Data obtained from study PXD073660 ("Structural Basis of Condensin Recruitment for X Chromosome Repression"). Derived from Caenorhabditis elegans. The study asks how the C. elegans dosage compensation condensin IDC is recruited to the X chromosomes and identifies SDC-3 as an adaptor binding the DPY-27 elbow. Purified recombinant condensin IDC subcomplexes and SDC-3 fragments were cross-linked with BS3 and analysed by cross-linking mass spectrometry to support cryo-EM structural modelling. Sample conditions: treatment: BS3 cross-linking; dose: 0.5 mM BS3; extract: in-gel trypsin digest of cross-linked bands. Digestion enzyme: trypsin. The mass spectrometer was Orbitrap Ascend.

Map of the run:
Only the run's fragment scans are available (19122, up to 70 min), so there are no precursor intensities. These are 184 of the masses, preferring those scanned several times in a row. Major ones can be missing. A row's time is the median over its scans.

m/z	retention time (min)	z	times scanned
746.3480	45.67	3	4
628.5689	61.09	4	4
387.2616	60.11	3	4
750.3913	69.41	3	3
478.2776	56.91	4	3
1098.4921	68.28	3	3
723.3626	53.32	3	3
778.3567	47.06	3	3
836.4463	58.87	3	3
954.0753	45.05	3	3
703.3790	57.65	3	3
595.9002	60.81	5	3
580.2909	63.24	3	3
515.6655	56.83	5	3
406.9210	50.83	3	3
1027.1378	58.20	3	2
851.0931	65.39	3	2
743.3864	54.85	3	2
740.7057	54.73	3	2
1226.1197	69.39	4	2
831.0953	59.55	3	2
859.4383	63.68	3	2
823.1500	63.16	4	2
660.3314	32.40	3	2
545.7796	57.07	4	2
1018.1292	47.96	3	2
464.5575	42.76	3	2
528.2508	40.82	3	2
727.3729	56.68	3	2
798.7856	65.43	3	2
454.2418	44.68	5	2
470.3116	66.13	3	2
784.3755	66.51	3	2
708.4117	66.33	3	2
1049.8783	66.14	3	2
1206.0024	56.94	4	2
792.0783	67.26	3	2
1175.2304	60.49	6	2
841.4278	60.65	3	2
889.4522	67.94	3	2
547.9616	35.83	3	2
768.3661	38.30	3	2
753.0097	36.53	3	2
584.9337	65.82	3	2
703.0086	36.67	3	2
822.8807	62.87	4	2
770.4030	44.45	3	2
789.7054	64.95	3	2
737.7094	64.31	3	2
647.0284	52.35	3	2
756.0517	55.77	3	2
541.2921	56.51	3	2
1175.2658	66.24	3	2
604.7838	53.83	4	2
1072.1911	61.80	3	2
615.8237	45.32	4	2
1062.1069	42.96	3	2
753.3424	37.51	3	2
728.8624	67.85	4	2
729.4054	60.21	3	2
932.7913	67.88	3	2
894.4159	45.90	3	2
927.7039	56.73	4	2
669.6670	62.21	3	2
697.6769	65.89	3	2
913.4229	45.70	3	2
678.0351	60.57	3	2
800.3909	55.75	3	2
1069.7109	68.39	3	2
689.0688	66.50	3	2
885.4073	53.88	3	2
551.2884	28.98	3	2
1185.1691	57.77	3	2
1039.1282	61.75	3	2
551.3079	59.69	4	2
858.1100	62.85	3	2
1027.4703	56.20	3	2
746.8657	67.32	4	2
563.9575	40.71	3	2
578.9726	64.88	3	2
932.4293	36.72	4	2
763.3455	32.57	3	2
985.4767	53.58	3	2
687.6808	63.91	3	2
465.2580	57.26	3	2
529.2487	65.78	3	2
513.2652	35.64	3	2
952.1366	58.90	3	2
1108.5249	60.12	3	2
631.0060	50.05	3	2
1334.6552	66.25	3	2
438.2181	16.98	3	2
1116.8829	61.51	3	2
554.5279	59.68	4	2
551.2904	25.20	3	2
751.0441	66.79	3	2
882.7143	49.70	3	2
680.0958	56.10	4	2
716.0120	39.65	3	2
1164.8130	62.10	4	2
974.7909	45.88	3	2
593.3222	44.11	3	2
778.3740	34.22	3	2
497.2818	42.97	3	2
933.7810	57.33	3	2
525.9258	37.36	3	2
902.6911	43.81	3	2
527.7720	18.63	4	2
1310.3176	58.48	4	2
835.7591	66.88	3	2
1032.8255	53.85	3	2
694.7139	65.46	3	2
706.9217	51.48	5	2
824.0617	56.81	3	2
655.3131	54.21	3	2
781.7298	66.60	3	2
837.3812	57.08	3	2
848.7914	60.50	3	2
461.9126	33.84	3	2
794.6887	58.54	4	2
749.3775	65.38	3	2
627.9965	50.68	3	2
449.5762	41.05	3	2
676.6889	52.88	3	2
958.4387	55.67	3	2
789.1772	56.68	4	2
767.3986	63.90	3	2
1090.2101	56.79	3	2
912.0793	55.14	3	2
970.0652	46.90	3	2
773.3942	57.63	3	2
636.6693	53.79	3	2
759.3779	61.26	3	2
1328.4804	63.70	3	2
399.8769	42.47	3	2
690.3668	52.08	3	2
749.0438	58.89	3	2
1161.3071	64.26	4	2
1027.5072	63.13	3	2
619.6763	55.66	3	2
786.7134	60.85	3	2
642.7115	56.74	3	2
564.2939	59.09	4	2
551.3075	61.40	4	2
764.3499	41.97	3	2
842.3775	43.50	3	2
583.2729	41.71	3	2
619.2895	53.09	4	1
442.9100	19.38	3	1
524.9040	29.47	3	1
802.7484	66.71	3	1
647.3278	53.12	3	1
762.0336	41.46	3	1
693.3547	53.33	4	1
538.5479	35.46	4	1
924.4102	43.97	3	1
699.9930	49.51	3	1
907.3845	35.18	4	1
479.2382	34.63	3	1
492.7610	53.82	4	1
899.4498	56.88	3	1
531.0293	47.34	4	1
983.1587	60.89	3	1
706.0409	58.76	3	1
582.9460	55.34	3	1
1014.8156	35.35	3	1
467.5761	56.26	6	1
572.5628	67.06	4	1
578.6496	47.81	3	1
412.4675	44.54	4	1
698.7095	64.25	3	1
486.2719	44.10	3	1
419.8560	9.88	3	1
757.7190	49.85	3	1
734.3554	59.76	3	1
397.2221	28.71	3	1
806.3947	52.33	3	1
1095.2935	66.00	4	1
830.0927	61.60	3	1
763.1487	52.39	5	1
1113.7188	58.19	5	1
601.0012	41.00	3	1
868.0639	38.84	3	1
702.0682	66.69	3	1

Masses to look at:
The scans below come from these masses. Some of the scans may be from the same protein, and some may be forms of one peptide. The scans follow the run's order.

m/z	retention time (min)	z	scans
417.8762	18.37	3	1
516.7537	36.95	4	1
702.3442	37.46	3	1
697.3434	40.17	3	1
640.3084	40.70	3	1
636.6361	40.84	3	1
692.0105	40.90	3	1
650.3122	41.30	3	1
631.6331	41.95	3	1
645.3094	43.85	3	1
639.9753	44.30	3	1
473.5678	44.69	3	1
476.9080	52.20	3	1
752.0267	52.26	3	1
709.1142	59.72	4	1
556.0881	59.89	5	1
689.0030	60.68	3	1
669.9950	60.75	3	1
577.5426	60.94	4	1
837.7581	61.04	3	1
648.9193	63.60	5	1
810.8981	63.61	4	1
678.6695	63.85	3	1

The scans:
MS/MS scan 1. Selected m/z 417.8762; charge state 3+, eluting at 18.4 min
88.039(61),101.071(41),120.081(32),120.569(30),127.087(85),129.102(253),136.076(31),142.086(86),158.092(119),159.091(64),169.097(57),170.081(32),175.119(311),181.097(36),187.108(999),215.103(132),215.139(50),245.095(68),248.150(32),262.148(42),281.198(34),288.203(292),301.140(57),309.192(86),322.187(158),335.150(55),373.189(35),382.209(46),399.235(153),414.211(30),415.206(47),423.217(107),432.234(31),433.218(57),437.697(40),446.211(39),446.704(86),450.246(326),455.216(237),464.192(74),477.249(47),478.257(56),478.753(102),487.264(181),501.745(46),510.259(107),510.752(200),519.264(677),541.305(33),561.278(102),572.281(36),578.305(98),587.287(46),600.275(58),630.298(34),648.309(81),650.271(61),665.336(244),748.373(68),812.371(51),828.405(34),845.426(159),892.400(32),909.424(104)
ID: DVKPM[Oxidation]SQQFR, 0.99
Fragment ions: 175.12: y(1), 322.19: y(2), 450.25: y(3), 578.31: y(4), 665.34: y(5), 812.37: y(6), 909.42: y(7), 455.22: y(7)++, 519.26: y(8)++, 215.10: b(2), 587.29: b(5), 158.09: y(1)-NH3, 432.23: y(3)-H2O, 433.22: y(3)-NH3, 561.28: y(4)-NH3, 648.31: y(5)-NH3, 748.37: y(6)-CH4SO, 845.43: y(7)-CH4SO, 892.40: y(7)-NH3, 423.22: y(7)-CH4SO++, 446.21: y(7)-H2O++, 446.70: y(7)-NH3++, 487.26: y(8)-CH4SO++, 510.26: y(8)-H2O++, 510.75: y(8)-NH3++, 88.04: a(1), 187.11: a(2), 245.10: internal-PM[Oxidation], 373.19: internal-KPM[Oxidation], 101.07: imm(Q), 120.08: imm(F)

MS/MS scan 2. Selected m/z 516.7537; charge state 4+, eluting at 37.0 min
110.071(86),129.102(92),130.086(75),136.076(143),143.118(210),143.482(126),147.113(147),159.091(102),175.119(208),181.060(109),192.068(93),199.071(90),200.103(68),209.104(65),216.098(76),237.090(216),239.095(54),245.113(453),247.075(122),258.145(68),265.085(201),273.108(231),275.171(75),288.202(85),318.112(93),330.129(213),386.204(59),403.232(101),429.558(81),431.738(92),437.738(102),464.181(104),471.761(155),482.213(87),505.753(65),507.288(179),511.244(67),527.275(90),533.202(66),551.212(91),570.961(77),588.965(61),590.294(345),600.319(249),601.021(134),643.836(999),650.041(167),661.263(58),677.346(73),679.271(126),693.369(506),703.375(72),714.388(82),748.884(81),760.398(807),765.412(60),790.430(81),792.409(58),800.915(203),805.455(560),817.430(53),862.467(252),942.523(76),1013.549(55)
ID: M[Dioxidation]TAQSQVSWAHPEYIKR, 0.90
Fragment ions: 175.12: y(1), 805.46: y(6), 403.23: y(6)++, 942.52: y(7), 471.76: y(7)++, 1013.55: y(8), 600.32: y(9)++, 643.84: y(10)++, 429.56: y(10)+++, 693.37: y(11)++, 800.92: y(13)++, 265.09: b(2), 464.18: b(4), 551.21: b(5), 679.27: b(6), 748.88: y(12)-NH3++, 792.41: y(13)-NH3++, 247.08: b(2)-H2O, 318.11: b(3)-H2O, 533.20: b(5)-H2O, 661.26: b(6)-H2O, 237.09: a(2), 200.10: internal-AQ, 209.10: internal-AH, 216.10: internal-QS, 482.21: internal-SWAH, 110.07: imm(H), 136.08: imm(Y), 159.09: imm(W)

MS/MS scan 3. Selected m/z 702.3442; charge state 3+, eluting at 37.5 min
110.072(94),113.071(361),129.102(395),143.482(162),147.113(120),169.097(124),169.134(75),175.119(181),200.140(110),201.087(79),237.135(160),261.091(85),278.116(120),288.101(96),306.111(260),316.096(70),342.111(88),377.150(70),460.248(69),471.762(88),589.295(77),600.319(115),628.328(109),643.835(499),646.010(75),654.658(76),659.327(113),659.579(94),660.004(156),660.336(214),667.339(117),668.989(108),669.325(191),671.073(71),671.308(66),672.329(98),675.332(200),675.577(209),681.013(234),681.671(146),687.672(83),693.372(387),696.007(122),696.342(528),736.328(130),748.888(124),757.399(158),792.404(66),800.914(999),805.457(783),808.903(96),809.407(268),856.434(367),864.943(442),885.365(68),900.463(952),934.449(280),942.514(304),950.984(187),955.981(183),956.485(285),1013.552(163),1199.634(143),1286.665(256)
Against scan 2, this peptide measures about 41.03 Da heavier. Recurring here: that scan's y(6), y(7), y(7)++, y(8), y(9)++, y(10)++, y(11)++ and y(13)++. Shifted by that mass: that scan's b(2) to 306.11.
ID: [Carbamidomethyl]-M[Oxidation]TAQSQVSWAHPEYIKR, 0.90
Fragment ions: 175.12: y(1), 805.46: y(6), 942.51: y(7), 471.76: y(7)++, 1013.55: y(8), 1199.63: y(9), 600.32: y(9)++, 1286.67: y(10), 643.84: y(10)++, 693.37: y(11)++, 757.40: y(12)++, 800.91: y(13)++, 864.94: y(14)++, 900.46: y(15)++, 950.98: y(16)++, 306.11: b(2), 377.15: b(3), 200.14: y(3)-NH3++, 748.89: y(12)-NH3++, 792.40: y(13)-NH3++, 856.43: y(14)-NH3++, 288.10: b(2)-H2O, 278.12: a(2), 681.01: precursor-CH4SO+++, 696.34: precursor-H2O+++, 110.07: imm(H)

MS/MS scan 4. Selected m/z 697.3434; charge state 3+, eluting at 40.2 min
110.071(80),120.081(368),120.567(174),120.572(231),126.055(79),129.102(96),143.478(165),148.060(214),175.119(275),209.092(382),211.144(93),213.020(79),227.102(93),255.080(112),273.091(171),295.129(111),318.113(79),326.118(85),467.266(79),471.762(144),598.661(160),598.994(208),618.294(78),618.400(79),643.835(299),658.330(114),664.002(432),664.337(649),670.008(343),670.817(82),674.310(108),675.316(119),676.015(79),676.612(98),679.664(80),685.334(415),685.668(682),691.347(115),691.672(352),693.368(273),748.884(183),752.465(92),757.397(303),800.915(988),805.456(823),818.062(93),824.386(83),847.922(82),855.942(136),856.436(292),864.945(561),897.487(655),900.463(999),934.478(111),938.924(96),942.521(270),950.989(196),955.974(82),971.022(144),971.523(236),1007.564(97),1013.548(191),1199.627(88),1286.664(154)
Compared with scan 3, this peptide measures about 15.00 Da lighter. Shared peaks include scan 3's y(10), y(10)++, y(11)++, y(12)++, y(13)++, y(14)++, y(15)++ and y(16)++.
ID: [Acetyl]-M[Oxidation]TAQSQVSWAHPEYIKR, 0.90
Fragment ions: 175.12: y(1), 805.46: y(6), 942.52: y(7), 471.76: y(7)++, 1013.55: y(8), 1199.63: y(9), 1286.66: y(10), 643.84: y(10)++, 693.37: y(11)++, 757.40: y(12)++, 800.92: y(13)++, 864.95: y(14)++, 900.46: y(15)++, 950.99: y(16)++, 748.88: y(12)-NH3++, 855.94: y(14)-H2O++, 856.44: y(14)-NH3++, 227.10: b(2)-CH4SO, 273.09: b(2)-H2O, 691.67: precursor-NH3+++, 110.07: imm(H)

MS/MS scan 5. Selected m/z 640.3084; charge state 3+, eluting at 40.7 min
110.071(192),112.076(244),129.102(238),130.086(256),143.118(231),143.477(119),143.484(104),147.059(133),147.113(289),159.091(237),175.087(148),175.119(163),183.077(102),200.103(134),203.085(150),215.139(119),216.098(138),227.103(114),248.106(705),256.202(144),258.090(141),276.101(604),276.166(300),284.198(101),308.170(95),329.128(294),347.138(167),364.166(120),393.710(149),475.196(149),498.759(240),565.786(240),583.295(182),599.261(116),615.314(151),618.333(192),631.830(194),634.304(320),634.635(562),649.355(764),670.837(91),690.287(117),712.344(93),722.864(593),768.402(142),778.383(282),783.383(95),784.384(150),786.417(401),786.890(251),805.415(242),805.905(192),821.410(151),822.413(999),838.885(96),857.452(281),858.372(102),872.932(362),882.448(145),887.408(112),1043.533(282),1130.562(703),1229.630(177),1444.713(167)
ID: [Carbamyl]-MTAQSQVSWAHPEYIK, 0.80
Fragment ions: 147.11: y(1), 649.36: y(5), 786.42: y(6), 393.71: y(6)++, 857.45: y(7), 1043.53: y(8), 1130.56: y(9), 565.79: y(9)++, 1229.63: y(10), 615.31: y(10)++, 1444.71: y(12), 722.86: y(12)++, 786.89: y(13)++, 822.41: y(14)++, 872.93: y(15)++, 276.10: b(2), 347.14: b(3), 475.20: b(4), 690.29: b(6), 129.10: y(1)-H2O, 130.09: y(1)-NH3, 768.40: y(6)-H2O, 670.84: y(11)-NH3++, 778.38: y(13)-NH3++, 258.09: b(2)-H2O, 329.13: b(3)-H2O, 858.37: b(8)-H2O, 147.06: a(1), 248.11: a(2), 634.30: precursor-H2O+++, 634.64: precursor-NH3+++, 200.10: internal-AQ, 216.10: internal-QS, 227.10: internal-PE, 110.07: imm(H), 159.09: imm(W)

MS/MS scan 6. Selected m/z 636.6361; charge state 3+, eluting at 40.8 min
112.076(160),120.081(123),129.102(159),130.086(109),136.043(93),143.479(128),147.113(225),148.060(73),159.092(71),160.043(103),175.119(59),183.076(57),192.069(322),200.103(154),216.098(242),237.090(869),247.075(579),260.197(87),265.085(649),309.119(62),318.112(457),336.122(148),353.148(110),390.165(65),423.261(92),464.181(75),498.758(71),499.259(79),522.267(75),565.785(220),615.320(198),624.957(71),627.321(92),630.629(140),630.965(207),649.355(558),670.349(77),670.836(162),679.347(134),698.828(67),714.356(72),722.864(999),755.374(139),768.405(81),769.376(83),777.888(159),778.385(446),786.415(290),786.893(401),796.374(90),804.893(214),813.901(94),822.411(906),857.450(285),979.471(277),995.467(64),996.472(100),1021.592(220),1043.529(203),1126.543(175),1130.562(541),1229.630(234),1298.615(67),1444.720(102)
Compared with scan 2, the neutral mass is about 156.10 Da lighter. The peaks in common include scan 2's b(2) and b(4). Shifted by that mass, divided by the ion's charge: scan 2's y(6) to 649.36 (y(5) here), y(7) to 786.42 (y(6) here), y(8) to 857.45 (y(7) here), y(9)++ to 522.27 (y(8)++ here), y(10)++ to 565.79 (y(9)++ here).
ID: M[Dioxidation]TAQSQVSWAHPEYIK, 0.85
Fragment ions: 147.11: y(1), 260.20: y(2), 423.26: y(3), 649.36: y(5), 786.42: y(6), 857.45: y(7), 1043.53: y(8), 522.27: y(8)++, 1130.56: y(9), 565.79: y(9)++, 1229.63: y(10), 615.32: y(10)++, 679.35: y(11)++, 1444.72: y(12), 722.86: y(12)++, 786.89: y(13)++, 822.41: y(14)++, 265.09: b(2), 336.12: b(3), 464.18: b(4), 129.10: y(1)-H2O, 130.09: y(1)-NH3, 768.41: y(6)-H2O, 670.35: y(11)-H2O++, 670.84: y(11)-NH3++, 714.36: y(12)-NH3++, 777.89: y(13)-H2O++, 778.39: y(13)-NH3++, 813.90: y(14)-NH3++, 247.08: b(2)-H2O, 318.11: b(3)-H2O, 136.04: a(1), 237.09: a(2), 630.63: precursor-H2O+++, 630.97: precursor-NH3+++, 200.10: internal-AQ, 216.10: internal-QS, 390.17: internal-PEY, 159.09: imm(W)

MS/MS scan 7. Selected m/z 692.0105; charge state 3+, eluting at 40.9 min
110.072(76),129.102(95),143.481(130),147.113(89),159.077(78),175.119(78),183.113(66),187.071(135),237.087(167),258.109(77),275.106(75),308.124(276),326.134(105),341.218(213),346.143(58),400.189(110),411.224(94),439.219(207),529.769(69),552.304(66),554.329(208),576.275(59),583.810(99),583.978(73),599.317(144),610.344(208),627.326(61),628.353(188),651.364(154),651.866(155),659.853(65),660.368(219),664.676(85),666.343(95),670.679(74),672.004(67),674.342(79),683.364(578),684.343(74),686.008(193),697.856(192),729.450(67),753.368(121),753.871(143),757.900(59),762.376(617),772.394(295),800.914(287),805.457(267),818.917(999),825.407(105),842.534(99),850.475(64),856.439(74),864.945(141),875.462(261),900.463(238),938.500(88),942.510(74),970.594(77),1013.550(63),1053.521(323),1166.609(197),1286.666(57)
Compared with scan 4, this peptide measures about 16.00 Da lighter. Shared peaks include that scan's y(1), y(6), y(7), y(8), y(10), y(13)++, y(14)++ and y(15)++.
ID: [Acetyl]-MTAQSQVSWAHPEYIKR, 0.80
Fragment ions: 175.12: y(1), 805.46: y(6), 942.51: y(7), 1013.55: y(8), 1286.67: y(10), 800.91: y(13)++, 864.95: y(14)++, 900.46: y(15)++, 275.11: b(2), 346.14: b(3), 856.44: y(14)-NH3++, 686.01: precursor-H2O+++, 110.07: imm(H)

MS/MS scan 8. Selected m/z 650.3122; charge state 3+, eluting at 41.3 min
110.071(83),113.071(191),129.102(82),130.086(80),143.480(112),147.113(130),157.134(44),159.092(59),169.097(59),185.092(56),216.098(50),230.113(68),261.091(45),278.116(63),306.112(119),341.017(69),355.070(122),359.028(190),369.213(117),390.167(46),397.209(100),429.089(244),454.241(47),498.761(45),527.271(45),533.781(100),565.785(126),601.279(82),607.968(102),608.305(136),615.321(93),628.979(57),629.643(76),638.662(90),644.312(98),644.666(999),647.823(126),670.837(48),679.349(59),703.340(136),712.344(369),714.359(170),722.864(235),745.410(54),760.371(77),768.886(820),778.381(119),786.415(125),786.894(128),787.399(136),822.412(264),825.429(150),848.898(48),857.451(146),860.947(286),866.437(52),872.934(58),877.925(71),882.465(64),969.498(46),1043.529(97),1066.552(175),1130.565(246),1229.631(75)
Against scan 3, the neutral mass is about 156.10 Da lighter. The peaks in common include that scan's b(2). Moved by the same mass, divided by the ion's charge: that scan's y(7) to 786.42 (y(6) here), y(8) to 857.45 (y(7) here), y(9) to 1043.53 (y(8) here), y(10) to 1130.57 (y(9) here), y(10)++ to 565.79 (y(9)++ here).
ID: [Carbamidomethyl]-M[Oxidation]TAQSQVSWAHPEYIK, 0.90
Fragment ions: 147.11: y(1), 786.42: y(6), 857.45: y(7), 1043.53: y(8), 1130.57: y(9), 565.79: y(9)++, 1229.63: y(10), 615.32: y(10)++, 679.35: y(11)++, 722.86: y(12)++, 786.89: y(13)++, 822.41: y(14)++, 872.93: y(15)++, 306.11: b(2), 129.10: y(1)-H2O, 130.09: y(1)-NH3, 670.84: y(11)-NH3++, 778.38: y(13)-NH3++, 278.12: a(2), 628.98: precursor-CH4SO+++, 644.31: precursor-H2O+++, 390.17: internal-PEY, 110.07: imm(H), 159.09: imm(W), 787.40: y(13)++ isotope

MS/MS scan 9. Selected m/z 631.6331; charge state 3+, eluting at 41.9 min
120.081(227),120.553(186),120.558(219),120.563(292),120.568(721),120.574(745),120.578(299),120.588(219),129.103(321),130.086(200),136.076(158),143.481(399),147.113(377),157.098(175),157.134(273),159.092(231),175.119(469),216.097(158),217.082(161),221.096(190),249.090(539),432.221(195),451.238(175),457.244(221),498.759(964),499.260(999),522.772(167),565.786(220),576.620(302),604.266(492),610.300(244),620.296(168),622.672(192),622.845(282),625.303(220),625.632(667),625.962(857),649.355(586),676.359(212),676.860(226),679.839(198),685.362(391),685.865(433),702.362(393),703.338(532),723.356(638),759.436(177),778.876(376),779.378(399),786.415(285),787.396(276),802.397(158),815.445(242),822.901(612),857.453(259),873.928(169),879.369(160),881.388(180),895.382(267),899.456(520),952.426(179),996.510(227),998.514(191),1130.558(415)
Compared with scan 8, the neutral mass is about 56.04 Da lighter. The peaks in common include that scan's y(1), y(6), y(7), y(9) and y(9)++.
ID: M[Oxidation]TAQSQ[Deamidated]VSWAHPEYIK, 0.95
Fragment ions: 147.11: y(1), 649.36: y(5), 786.42: y(6), 857.45: y(7), 1130.56: y(9), 565.79: y(9)++, 679.84: y(11)++, 723.36: y(12)++, 787.40: y(13)++, 822.90: y(14)++, 249.09: b(2), 129.10: y(1)-H2O, 130.09: y(1)-NH3, 778.88: y(13)-NH3++, 221.10: a(2), 610.30: precursor-CH4SO+++, 625.63: precursor-H2O+++, 625.96: precursor-NH3+++, 136.08: imm(Y), 159.09: imm(W), 779.38: y(13)-NH3++ isotope

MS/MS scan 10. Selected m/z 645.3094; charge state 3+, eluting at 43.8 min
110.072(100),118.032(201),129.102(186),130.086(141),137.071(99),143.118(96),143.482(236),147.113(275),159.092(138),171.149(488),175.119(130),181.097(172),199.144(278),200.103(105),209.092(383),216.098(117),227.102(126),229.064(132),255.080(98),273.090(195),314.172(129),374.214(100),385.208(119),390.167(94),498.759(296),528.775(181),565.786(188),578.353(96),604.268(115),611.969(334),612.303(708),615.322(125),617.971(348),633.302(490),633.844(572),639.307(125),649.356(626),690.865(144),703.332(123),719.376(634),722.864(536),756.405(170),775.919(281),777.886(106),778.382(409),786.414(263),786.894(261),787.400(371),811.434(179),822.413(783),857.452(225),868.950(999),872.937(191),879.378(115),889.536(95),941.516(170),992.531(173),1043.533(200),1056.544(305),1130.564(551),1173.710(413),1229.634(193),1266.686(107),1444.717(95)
Compared with scan 8, the neutral mass is about 15.01 Da lighter. The peaks in common include that scan's y(9), y(9)++, y(10), y(10)++, y(12)++, y(13)++, y(14)++ and y(15)++.
ID: [Acetyl]-M[Oxidation]TAQSQVSWAHPEYIK, 0.90
Fragment ions: 147.11: y(1), 649.36: y(5), 786.41: y(6), 857.45: y(7), 1043.53: y(8), 1130.56: y(9), 565.79: y(9)++, 1229.63: y(10), 615.32: y(10)++, 1444.72: y(12), 722.86: y(12)++, 786.89: y(13)++, 822.41: y(14)++, 872.94: y(15)++, 129.10: y(1)-H2O, 130.09: y(1)-NH3, 777.89: y(13)-H2O++, 778.38: y(13)-NH3++, 227.10: b(2)-CH4SO, 273.09: b(2)-H2O, 639.31: precursor-H2O+++, 390.17: internal-PEY, 110.07: imm(H), 159.09: imm(W), 787.40: y(13)++ isotope

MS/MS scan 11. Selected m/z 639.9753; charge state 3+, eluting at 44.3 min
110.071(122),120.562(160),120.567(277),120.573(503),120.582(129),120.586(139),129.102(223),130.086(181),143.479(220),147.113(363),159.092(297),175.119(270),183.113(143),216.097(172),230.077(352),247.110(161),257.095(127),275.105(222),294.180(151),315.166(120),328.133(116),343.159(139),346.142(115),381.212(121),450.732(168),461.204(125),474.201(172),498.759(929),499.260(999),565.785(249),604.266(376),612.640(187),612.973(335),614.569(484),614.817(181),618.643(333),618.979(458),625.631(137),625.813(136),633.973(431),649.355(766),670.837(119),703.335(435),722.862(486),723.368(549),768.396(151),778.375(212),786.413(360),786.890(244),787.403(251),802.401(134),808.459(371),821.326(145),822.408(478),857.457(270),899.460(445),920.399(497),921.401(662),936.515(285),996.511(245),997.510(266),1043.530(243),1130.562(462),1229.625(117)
Relative to scan 10, this peptide measures about 16.00 Da lighter. Shared peaks include scan 10's y(7), y(8), y(9), y(9)++, y(10), y(12)++, y(13)++ and y(14)++.
ID: [Acetyl]-MTAQSQVSWAHPEYIK, 0.80
Fragment ions: 147.11: y(1), 649.36: y(5), 786.41: y(6), 857.46: y(7), 1043.53: y(8), 1130.56: y(9), 565.79: y(9)++, 1229.63: y(10), 722.86: y(12)++, 786.89: y(13)++, 822.41: y(14)++, 275.11: b(2), 346.14: b(3), 474.20: b(4), 129.10: y(1)-H2O, 130.09: y(1)-NH3, 768.40: y(6)-H2O, 670.84: y(11)-NH3++, 778.38: y(13)-NH3++, 257.10: b(2)-H2O, 328.13: b(3)-H2O, 247.11: a(2), 633.97: precursor-H2O+++, 315.17: internal-SQV, 110.07: imm(H), 159.09: imm(W), 723.37: y(12)++ isotope

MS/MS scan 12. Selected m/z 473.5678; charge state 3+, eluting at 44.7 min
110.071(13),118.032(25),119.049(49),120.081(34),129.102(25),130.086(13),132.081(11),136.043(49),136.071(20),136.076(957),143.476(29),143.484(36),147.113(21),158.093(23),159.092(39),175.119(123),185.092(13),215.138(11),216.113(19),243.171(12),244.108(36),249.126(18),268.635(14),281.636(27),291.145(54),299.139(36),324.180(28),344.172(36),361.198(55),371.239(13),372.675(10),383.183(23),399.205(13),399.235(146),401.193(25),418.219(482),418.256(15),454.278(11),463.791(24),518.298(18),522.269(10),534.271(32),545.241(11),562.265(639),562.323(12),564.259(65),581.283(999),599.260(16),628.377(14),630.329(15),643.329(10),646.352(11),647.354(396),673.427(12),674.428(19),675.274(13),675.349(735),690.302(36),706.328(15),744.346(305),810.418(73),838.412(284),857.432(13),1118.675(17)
ID: RLEM[Dioxidation]IYYGWR, 0.90
Fragment ions: 175.12: y(1), 361.20: y(2), 418.22: y(3), 581.28: y(4), 291.15: y(4)++, 744.35: y(5), 372.68: y(5)++, 857.43: y(6), 399.24: b(3), 562.27: b(4), 281.64: b(4)++, 675.35: b(5), 838.41: b(6), 158.09: y(1)-NH3, 344.17: y(2)-NH3, 401.19: y(3)-NH3, 564.26: y(4)-NH3, 545.24: b(4)-NH3, 371.24: a(3), 534.27: a(4), 647.35: a(5), 810.42: a(6), 216.11: internal-GW-CO, 244.11: internal-GW, 136.08: imm(Y), 159.09: imm(W)

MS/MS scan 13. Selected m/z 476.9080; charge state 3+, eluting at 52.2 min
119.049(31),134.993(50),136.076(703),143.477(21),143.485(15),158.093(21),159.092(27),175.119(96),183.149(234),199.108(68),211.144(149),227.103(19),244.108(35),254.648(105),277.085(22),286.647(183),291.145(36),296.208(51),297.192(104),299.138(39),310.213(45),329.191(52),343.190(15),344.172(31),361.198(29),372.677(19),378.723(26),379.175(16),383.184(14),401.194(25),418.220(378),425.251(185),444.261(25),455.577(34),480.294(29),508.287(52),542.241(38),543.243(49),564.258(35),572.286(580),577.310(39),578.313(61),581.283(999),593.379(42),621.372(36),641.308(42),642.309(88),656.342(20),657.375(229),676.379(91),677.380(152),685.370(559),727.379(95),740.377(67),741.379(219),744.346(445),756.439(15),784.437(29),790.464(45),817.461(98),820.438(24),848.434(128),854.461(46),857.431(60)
Relative to scan 12, the neutral mass is about 10.02 Da heavier. The peaks in common include that scan's y(1), y(2), y(3), y(4), y(4)++, y(5), y(5)++ and y(6). Shifted by that mass, divided by the ion's charge: scan 12's b(4) to 572.29, b(4)++ to 286.65, b(5) to 685.37, b(6) to 848.43.
ID: [Delta:H(2)C(2)]-RLEM[Oxidation]IYYGWR, 0.80
Fragment ions: 175.12: y(1), 361.20: y(2), 418.22: y(3), 581.28: y(4), 291.15: y(4)++, 744.35: y(5), 372.68: y(5)++, 857.43: y(6), 296.21: b(2), 425.25: b(3), 572.29: b(4), 286.65: b(4)++, 685.37: b(5), 343.19: b(5)++, 848.43: b(6), 158.09: y(1)-NH3, 344.17: y(2)-NH3, 401.19: y(3)-NH3, 564.26: y(4)-NH3, 508.29: b(4)-CH4SO, 621.37: b(5)-CH4SO, 784.44: b(6)-CH4SO, 657.38: a(5), 820.44: a(6), 455.58: precursor-CH4SO+++, 244.11: internal-GW, 277.09: internal-EM[Oxidation], 136.08: imm(Y), 159.09: imm(W)

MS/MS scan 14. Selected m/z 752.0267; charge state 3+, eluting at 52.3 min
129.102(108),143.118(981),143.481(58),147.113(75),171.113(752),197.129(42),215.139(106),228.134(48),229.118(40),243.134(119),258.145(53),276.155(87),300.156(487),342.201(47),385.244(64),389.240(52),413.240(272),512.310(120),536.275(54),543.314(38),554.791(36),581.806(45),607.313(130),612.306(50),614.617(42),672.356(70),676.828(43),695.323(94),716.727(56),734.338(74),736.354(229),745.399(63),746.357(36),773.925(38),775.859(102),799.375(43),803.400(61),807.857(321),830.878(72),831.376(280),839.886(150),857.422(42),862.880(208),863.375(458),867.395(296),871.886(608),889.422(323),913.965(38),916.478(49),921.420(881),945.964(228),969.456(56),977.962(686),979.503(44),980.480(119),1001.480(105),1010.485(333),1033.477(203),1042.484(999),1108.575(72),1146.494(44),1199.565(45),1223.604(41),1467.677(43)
ID: AVELVQM[Oxidation]DEDKLMEAM[Oxidation]IEK, 0.99
Fragment ions: 147.11: y(1), 276.16: y(2), 389.24: y(3), 536.28: y(4), 607.31: y(5), 736.35: y(6), 867.40: y(7), 980.48: y(8), 1108.58: y(9), 554.79: y(9)++, 1223.60: y(10), 612.31: y(10)++, 676.83: y(11)++, 1467.68: y(12), 734.34: y(12)++, 807.86: y(13)++, 871.89: y(14)++, 921.42: y(15)++, 977.96: y(16)++, 1042.48: y(17)++, 695.32: y(17)+++, 171.11: b(2), 300.16: b(3), 413.24: b(4), 512.31: b(5), 1146.49: b(10), 129.10: y(1)-H2O, 258.15: y(2)-H2O, 543.31: y(5)-CH4SO, 672.36: y(6)-CH4SO, 803.40: y(7)-CH4SO, 916.48: y(8)-CH4SO, 775.86: y(13)-CH4SO++, 839.89: y(14)-CH4SO++, 862.88: y(14)-H2O++, 863.38: y(14)-NH3++, 889.42: y(15)-CH4SO++, 945.96: y(16)-CH4SO++, 969.46: y(16)-NH3++, 1010.49: y(17)-CH4SO++, 1033.48: y(17)-H2O++, 143.12: a(2), 385.24: a(4), 746.36: precursor-NH3+++, 215.14: internal-EL-CO, 228.13: internal-VQ, 229.12: internal-VE, 243.13: internal-EL, 342.20: internal-VEL

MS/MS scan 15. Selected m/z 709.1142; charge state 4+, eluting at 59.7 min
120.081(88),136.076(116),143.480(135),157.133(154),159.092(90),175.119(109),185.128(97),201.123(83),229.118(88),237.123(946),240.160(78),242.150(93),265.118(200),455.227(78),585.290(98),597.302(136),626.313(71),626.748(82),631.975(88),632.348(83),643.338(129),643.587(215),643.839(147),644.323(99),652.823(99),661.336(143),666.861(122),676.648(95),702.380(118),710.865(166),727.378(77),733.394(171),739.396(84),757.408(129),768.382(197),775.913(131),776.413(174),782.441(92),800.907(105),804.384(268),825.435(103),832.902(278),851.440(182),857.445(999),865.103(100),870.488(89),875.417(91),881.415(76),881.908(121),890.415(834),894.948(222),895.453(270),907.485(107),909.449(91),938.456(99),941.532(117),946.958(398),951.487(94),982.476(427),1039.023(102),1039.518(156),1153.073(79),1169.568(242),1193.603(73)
ID: AGLSSIDLLALDEDVQGQVSESH[Carbamidomethyl]KHK, 0.20; or AGLSSIDLLALDEDVQGQVSESHKH[Carbamidomethyl]K, 0.20; or AGLSSIDLLALDEDVQGQVSESHK[Carbamidomethyl]HK, 0.20; or AGLSSIDLLALDEDVQGQVSE[Carbamidomethyl]SHKHK, 0.10
Fragment ions (best match): 909.45: y(7), 455.23: y(7)++, 1193.60: y(10), 597.30: y(10)++, 661.34: y(11)++, 710.87: y(12)++, 768.38: y(13)++, 832.90: y(14)++, 890.42: y(15)++, 946.96: y(16)++, 982.48: y(17)++, 1039.02: y(18)++, 1153.07: y(20)++, 242.15: b(3), 644.32: b(7), 757.41: b(8), 870.49: b(9), 941.53: b(10), 652.82: y(11)-NH3++, 881.42: y(15)-H2O++, 881.91: y(15)-NH3++, 938.46: y(16)-NH3++, 626.31: b(7)-H2O, 739.40: b(8)-H2O, 1039.52: y(18)++ isotope

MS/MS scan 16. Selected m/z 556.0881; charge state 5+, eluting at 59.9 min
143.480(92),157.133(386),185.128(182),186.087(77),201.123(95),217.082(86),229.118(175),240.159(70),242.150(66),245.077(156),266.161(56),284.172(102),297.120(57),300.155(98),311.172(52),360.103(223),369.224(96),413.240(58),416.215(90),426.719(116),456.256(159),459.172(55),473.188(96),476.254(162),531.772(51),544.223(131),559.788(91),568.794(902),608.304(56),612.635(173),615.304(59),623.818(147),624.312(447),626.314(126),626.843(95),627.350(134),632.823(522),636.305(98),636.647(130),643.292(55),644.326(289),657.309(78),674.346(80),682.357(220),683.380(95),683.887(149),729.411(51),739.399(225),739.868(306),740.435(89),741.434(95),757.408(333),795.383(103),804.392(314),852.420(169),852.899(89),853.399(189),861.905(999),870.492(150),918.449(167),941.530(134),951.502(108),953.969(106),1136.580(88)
ID: AGLSSIDLLALDEDVQGQVSESHKHK, 0.99
Fragment ions: 284.17: y(2), 426.72: y(7)++, 951.50: y(8), 476.25: y(8)++, 1136.58: y(10), 568.79: y(10)++, 632.82: y(11)++, 682.36: y(12)++, 739.87: y(13)++, 804.39: y(14)++, 861.91: y(15)++, 918.45: y(16)++, 612.64: y(16)+++, 953.97: y(17)++, 242.15: b(3), 416.22: b(5), 644.33: b(7), 757.41: b(8), 870.49: b(9), 941.53: b(10), 266.16: y(2)-H2O, 531.77: y(9)-NH3++, 559.79: y(10)-H2O++, 623.82: y(11)-H2O++, 624.31: y(11)-NH3++, 795.38: y(14)-H2O++, 852.90: y(15)-H2O++, 853.40: y(15)-NH3++, 311.17: b(4)-H2O, 626.31: b(7)-H2O, 739.40: b(8)-H2O, 729.41: a(8), 157.13: internal-LA-CO, 185.13: internal-LA, 186.09: internal-QG, 201.12: internal-LS, 217.08: internal-SE, 229.12: internal-ID, 245.08: internal-DE, 300.16: internal-ALD, 360.10: internal-DED, 413.24: internal-DLLA, 459.17: internal-DEDV, 473.19: internal-LDED

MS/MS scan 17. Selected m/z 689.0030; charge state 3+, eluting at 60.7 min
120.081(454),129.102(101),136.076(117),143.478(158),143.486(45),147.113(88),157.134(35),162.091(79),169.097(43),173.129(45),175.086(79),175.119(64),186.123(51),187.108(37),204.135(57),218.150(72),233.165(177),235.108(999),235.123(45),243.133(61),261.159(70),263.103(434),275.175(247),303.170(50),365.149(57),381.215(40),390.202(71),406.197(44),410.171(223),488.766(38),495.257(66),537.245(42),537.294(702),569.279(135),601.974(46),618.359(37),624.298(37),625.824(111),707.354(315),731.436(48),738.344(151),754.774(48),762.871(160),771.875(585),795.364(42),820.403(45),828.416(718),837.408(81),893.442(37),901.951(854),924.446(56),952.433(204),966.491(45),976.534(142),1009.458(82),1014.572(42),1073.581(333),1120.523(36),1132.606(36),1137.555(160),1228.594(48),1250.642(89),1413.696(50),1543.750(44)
ID: DFFIEYLK[Carbamidomethyl]DVNENYAK, 0.60; or DFFIEYLKD[Carbamidomethyl]VNENYAK, 0.15
Fragment ions (best match): 147.11: y(1), 218.15: y(2), 381.22: y(3), 495.26: y(4), 624.30: y(5), 738.34: y(6), 837.41: y(7), 952.43: y(8), 1137.56: y(9), 569.28: y(9)++, 1250.64: y(10), 625.82: y(10)++, 1413.70: y(11), 707.35: y(11)++, 771.88: y(12)++, 828.42: y(13)++, 901.95: y(14)++, 263.10: b(2), 410.17: b(3), 1228.59: b(9), 129.10: y(1)-H2O, 1120.52: y(9)-NH3, 762.87: y(12)-H2O++, 893.44: y(14)-NH3++, 966.49: y(15)-H2O++, 235.11: a(2), 233.17: internal-FI-CO, 243.13: internal-IE, 261.16: internal-FI, 390.20: internal-FIE, 406.20: internal-IEY, 120.08: imm(F), 136.08: imm(Y)

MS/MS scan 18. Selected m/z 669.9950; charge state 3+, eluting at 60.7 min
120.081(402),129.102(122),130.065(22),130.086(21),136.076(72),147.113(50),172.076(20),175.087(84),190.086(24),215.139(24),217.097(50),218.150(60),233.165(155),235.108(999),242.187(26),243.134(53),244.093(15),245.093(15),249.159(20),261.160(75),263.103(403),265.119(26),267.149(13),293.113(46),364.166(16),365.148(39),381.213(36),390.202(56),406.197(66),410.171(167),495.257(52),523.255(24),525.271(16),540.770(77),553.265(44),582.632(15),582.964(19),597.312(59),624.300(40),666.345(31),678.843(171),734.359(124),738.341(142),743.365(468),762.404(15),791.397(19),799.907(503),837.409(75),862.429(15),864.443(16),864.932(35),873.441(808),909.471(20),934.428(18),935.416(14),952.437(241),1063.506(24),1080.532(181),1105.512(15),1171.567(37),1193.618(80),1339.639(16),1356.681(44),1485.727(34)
ID: DFFIEYLKDVNENYAK, 0.99
Fragment ions: 147.11: y(1), 218.15: y(2), 381.21: y(3), 495.26: y(4), 624.30: y(5), 738.34: y(6), 837.41: y(7), 952.44: y(8), 1080.53: y(9), 540.77: y(9)++, 1193.62: y(10), 597.31: y(10)++, 1356.68: y(11), 678.84: y(11)++, 1485.73: y(12), 743.37: y(12)++, 799.91: y(13)++, 873.44: y(14)++, 582.63: y(14)+++, 263.10: b(2), 410.17: b(3), 523.26: b(4), 1171.57: b(9), 129.10: y(1)-H2O, 130.09: y(1)-NH3, 934.43: y(8)-H2O, 935.42: y(8)-NH3, 1063.51: y(9)-NH3, 734.36: y(12)-H2O++, 791.40: y(13)-NH3++, 864.44: y(14)-H2O++, 864.93: y(14)-NH3++, 245.09: b(2)-H2O, 235.11: a(2), 215.14: internal-IE-CO, 233.17: internal-FI-CO, 242.19: internal-LK, 243.13: internal-IE, 244.09: internal-NE, 261.16: internal-FI, 265.12: internal-EY-CO, 293.11: internal-EY, 390.20: internal-FIE, 406.20: internal-IEY, 553.27: internal-FIEY, 120.08: imm(F), 136.08: imm(Y), 582.96: y(14)+++ isotope

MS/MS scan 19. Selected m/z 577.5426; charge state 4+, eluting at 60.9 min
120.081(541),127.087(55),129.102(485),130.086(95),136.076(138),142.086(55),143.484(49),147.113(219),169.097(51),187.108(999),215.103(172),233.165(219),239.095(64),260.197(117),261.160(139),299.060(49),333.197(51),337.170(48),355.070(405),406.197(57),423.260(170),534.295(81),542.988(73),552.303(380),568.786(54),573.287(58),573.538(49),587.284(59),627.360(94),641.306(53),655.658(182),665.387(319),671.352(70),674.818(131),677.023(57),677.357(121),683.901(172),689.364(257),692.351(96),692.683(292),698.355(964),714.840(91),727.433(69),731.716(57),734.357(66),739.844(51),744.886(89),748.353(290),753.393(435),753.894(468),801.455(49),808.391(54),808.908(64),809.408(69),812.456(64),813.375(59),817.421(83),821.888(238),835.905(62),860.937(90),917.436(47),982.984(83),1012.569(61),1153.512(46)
Compared with scan 1, the neutral mass is about 1055.53 Da heavier. The peaks in common include that scan's b(2) and b(5). Shifted by that mass, divided by the ion's charge: that scan's y(7)++ to 982.98 (y(15)++ here).
ID: DVKPM[Oxidation]SQQFRDFFIEYLK, 0.99
Fragment ions: 147.11: y(1), 260.20: y(2), 423.26: y(3), 552.30: y(4), 665.39: y(5), 333.20: y(5)++, 812.46: y(6), 689.36: y(10)++, 753.39: y(11)++, 817.42: y(12)++, 860.94: y(13)++, 982.98: y(15)++, 655.66: y(15)+++, 698.36: y(16)+++, 215.10: b(2), 587.28: b(5), 674.82: b(11)++, 748.35: b(12)++, 821.89: b(13)++, 129.10: y(1)-H2O, 130.09: y(1)-NH3, 534.30: y(4)-H2O, 744.89: y(11)-NH3++, 808.91: y(12)-NH3++, 739.84: b(12)-NH3++, 813.38: b(13)-NH3++, 187.11: a(2), 573.29: precursor-NH3++++, 233.17: internal-FI-CO, 261.16: internal-FI, 406.20: internal-IEY, 120.08: imm(F), 136.08: imm(Y), 573.54: precursor-NH3++++ isotope, 753.89: y(11)++ isotope, 809.41: y(12)-NH3++ isotope

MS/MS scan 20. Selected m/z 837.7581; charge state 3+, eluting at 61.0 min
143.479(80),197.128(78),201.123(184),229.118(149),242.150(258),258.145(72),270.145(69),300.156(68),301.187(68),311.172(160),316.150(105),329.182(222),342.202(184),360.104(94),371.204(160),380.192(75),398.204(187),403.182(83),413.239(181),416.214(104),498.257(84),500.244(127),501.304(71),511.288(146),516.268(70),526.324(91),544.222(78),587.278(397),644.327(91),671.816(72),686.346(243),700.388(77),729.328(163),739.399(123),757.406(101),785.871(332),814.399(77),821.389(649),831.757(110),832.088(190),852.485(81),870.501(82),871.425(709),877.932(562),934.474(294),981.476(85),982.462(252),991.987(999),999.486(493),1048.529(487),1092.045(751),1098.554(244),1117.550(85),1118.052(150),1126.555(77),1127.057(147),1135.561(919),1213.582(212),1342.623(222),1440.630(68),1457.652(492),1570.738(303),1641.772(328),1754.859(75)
Against scan 16, this peptide measures about 265.15 Da lighter. The peaks in common include scan 16's b(3), b(5), b(7), b(8) and b(9). Moved by the same mass, divided by the ion's charge: scan 16's y(8) to 686.35 (y(6) here), y(10) to 871.43 (y(8) here), y(14)++ to 671.82 (y(12)++ here), y(15)++ to 729.33 (y(13)++ here), y(16)++ to 785.87 (y(14)++ here).
ID: AGLSSIDLLALDEDVQGQVSESHK, 0.99
Fragment ions: 371.20: y(3), 500.24: y(4), 587.28: y(5), 686.35: y(6), 814.40: y(7), 871.43: y(8), 999.49: y(9), 1098.55: y(10), 1213.58: y(11), 1342.62: y(12), 671.82: y(12)++, 1457.65: y(13), 729.33: y(13)++, 1570.74: y(14), 785.87: y(14)++, 1641.77: y(15), 821.39: y(15)++, 1754.86: y(16), 877.93: y(16)++, 934.47: y(17)++, 991.99: y(18)++, 1048.53: y(19)++, 1092.05: y(20)++, 1135.56: y(21)++, 242.15: b(3), 329.18: b(4), 416.21: b(5), 644.33: b(7), 757.41: b(8), 870.50: b(9), 981.48: y(9)-H2O, 982.46: y(9)-NH3, 1440.63: y(13)-NH3, 1126.56: y(21)-H2O++, 1127.06: y(21)-NH3++, 311.17: b(4)-H2O, 398.20: b(5)-H2O, 511.29: b(6)-H2O, 739.40: b(8)-H2O, 852.49: b(9)-H2O, 301.19: a(4), 831.76: precursor-H2O+++, 832.09: precursor-NH3+++, 201.12: internal-LS, 229.12: internal-ID, 258.15: internal-GLS, 300.16: internal-ALD, 316.15: internal-SID, 342.20: internal-IDL, 360.10: internal-DED, 403.18: internal-SSID, 413.24: internal-DLLA

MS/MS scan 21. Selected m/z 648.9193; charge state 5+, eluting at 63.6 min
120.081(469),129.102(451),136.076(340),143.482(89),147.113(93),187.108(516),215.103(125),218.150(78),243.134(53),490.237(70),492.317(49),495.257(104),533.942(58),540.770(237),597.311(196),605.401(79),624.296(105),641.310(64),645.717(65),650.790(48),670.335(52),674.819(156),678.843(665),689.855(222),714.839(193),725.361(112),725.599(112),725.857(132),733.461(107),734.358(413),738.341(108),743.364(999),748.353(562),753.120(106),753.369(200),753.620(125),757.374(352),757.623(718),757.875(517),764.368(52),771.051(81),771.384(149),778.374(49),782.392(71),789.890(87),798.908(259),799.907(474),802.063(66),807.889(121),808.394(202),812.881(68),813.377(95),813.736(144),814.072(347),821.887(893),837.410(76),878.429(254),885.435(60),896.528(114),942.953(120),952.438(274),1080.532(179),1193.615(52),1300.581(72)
Against scan 19, this peptide measures about 933.42 Da heavier. The peaks in common include scan 19's b(2), b(11)++, b(12)++, b(13)++ and y(1). Moved by the same mass, divided by the ion's charge: scan 19's y(2) to 1193.62 (y(10) here), y(5)++ to 799.91 (y(13)++ here).
ID: DVKPM[Oxidation]SQQFRDFFIEYLKDVNENYAK, 0.99
Fragment ions: 147.11: y(1), 218.15: y(2), 495.26: y(4), 624.30: y(5), 738.34: y(6), 837.41: y(7), 952.44: y(8), 1080.53: y(9), 540.77: y(9)++, 1193.62: y(10), 597.31: y(10)++, 678.84: y(11)++, 743.36: y(12)++, 799.91: y(13)++, 771.05: y(18)+++, 813.74: y(19)+++, 885.44: y(21)+++, 215.10: b(2), 674.82: b(11)++, 748.35: b(12)++, 821.89: b(13)++, 878.43: b(14)++, 942.95: b(15)++, 802.06: b(19)+++, 129.10: y(1)-H2O, 670.34: y(11)-NH3++, 734.36: y(12)-H2O++, 812.88: b(13)-H2O++, 813.38: b(13)-NH3++, 187.11: a(2), 243.13: internal-IE, 120.08: imm(F), 136.08: imm(Y), 771.38: y(18)+++ isotope, 814.07: y(19)+++ isotope

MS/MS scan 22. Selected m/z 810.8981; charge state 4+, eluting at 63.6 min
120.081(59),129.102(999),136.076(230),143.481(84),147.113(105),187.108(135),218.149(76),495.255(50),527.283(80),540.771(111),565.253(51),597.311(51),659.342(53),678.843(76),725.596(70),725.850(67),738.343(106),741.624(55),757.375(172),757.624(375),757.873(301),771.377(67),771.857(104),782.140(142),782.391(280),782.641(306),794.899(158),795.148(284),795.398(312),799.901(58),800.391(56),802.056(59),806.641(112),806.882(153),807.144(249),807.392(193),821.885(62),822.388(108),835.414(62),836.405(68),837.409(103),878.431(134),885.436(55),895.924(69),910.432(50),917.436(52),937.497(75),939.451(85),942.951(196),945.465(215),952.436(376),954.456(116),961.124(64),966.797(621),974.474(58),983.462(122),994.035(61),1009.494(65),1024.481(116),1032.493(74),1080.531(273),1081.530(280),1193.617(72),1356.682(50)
Same neutral mass as scan 21, at another charge and at about the same time. The peaks in common include scan 21's y(8), y(9), y(9)++, y(10), y(10)++, y(11)++, y(13)++ and y(21)+++.
ID: DVKPM[Oxidation]SQQFRDFFIEYLKDVNENYAK, 0.99
Fragment ions: 147.11: y(1), 218.15: y(2), 495.26: y(4), 738.34: y(6), 837.41: y(7), 952.44: y(8), 1080.53: y(9), 540.77: y(9)++, 1193.62: y(10), 597.31: y(10)++, 1356.68: y(11), 678.84: y(11)++, 799.90: y(13)++, 885.44: y(21)+++, 966.80: y(23)+++, 1009.49: y(24)+++, 757.38: y(24)++++, 782.14: y(25)++++, 821.89: b(13)++, 878.43: b(14)++, 942.95: b(15)++, 1024.48: b(16)++, 802.06: b(19)+++, 129.10: y(1)-H2O, 187.11: a(2), 794.90: precursor-CH4SO++++, 806.64: precursor-NH3++++, 120.08: imm(F), 136.08: imm(Y), 757.62: y(24)++++ isotope, 757.87: y(24)++++ 2nd isotope, 782.39: y(25)++++ isotope, 782.64: y(25)++++ 2nd isotope, 795.15: precursor-CH4SO++++ isotope, 795.40: precursor-CH4SO++++ 2nd isotope, 822.39: b(13)++ isotope, 1081.53: y(9) isotope

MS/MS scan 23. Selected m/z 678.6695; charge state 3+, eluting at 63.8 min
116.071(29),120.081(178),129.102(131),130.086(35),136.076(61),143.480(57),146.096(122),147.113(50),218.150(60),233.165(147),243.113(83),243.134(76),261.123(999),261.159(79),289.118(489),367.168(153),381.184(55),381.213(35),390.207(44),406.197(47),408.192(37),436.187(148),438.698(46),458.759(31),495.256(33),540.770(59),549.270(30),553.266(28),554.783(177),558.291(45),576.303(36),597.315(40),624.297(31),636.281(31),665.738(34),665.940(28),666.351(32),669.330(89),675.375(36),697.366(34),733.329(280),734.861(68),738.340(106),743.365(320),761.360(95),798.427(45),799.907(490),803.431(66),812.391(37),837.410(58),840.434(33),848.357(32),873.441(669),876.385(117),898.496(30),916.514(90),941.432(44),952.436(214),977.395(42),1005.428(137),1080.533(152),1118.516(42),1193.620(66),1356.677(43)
Relative to scan 18, this peptide measures about 26.02 Da heavier. Shared peaks include scan 18's y(9), y(9)++, y(10), y(10)++, y(11), y(12)++, y(13)++ and y(14)++. Moved by the same mass: scan 18's b(2) to 289.12, b(3) to 436.19, b(4) to 549.27.
ID: [Delta:H(2)C(2)]-DFFIEYLKDVNENYAK, 0.80
Fragment ions: 147.11: y(1), 218.15: y(2), 381.21: y(3), 495.26: y(4), 624.30: y(5), 738.34: y(6), 837.41: y(7), 952.44: y(8), 1080.53: y(9), 540.77: y(9)++, 1193.62: y(10), 597.32: y(10)++, 1356.68: y(11), 743.37: y(12)++, 799.91: y(13)++, 873.44: y(14)++, 289.12: b(2), 436.19: b(3), 549.27: b(4), 129.10: y(1)-H2O, 130.09: y(1)-NH3, 761.36: b(12)-H2O++, 261.12: a(2), 408.19: a(3), 233.17: internal-FI-CO, 243.13: internal-IE, 261.16: internal-FI, 406.20: internal-IEY, 553.27: internal-FIEY, 120.08: imm(F), 136.08: imm(Y)

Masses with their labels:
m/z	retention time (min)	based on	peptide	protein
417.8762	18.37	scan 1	DVKPM[Oxidation]SQQFR	sdc-3
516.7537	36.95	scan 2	M[Dioxidation]TAQSQVSWAHPEYIKR	sdc-3
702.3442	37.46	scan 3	[Carbamidomethyl]-M[Oxidation]TAQSQVSWAHPEYIKR	sdc-3
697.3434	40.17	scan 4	[Acetyl]-M[Oxidation]TAQSQVSWAHPEYIKR	sdc-3
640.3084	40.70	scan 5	[Carbamyl]-MTAQSQVSWAHPEYIK (uncertain)	sdc-3, if the peptide is right
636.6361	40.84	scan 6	M[Dioxidation]TAQSQVSWAHPEYIK	sdc-3
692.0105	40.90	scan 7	[Acetyl]-MTAQSQVSWAHPEYIKR (uncertain)	sdc-3, if the peptide is right
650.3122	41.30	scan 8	[Carbamidomethyl]-M[Oxidation]TAQSQVSWAHPEYIK	sdc-3
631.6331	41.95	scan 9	M[Oxidation]TAQSQ[Deamidated]VSWAHPEYIK	sdc-3
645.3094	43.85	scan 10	[Acetyl]-M[Oxidation]TAQSQVSWAHPEYIK	sdc-3
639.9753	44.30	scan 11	[Acetyl]-MTAQSQVSWAHPEYIK (uncertain)	sdc-3, if the peptide is right
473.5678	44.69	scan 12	RLEM[Dioxidation]IYYGWR	sdc-3
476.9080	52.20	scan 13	[Delta:H(2)C(2)]-RLEM[Oxidation]IYYGWR (uncertain)	sdc-3, if the peptide is right
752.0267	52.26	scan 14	AVELVQM[Oxidation]DEDKLMEAM[Oxidation]IEK	sdc-3
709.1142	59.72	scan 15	AGLSSIDLLALDEDVQGQVSESH[Carbamidomethyl]KHK (only a guess)	sdc-3, if the peptide is right
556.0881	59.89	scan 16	AGLSSIDLLALDEDVQGQVSESHKHK	sdc-3
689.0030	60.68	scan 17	DFFIEYLK[Carbamidomethyl]DVNENYAK (uncertain)	sdc-3, if the peptide is right
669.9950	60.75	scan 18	DFFIEYLKDVNENYAK	sdc-3
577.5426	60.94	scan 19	DVKPM[Oxidation]SQQFRDFFIEYLK	sdc-3
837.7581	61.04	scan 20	AGLSSIDLLALDEDVQGQVSESHK	sdc-3
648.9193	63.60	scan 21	DVKPM[Oxidation]SQQFRDFFIEYLKDVNENYAK	sdc-3
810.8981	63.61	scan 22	DVKPM[Oxidation]SQQFRDFFIEYLKDVNENYAK	sdc-3
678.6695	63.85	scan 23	[Delta:H(2)C(2)]-DFFIEYLKDVNENYAK (uncertain)	sdc-3, if the peptide is right

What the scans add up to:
- Scans 1, 2, 3, 4, 6, 8, 9, 10, 12, 14, 16, 18, 19, 20, 21 and 22: 10 peptides of Zinc finger protein sdc-3 (sdc-3, P34706). These scans cover residues 1964-1990 and 2009-2079 of its 2150 residues. Scans 5, 7, 11, 13, 15, 17 and 23 may belong here too.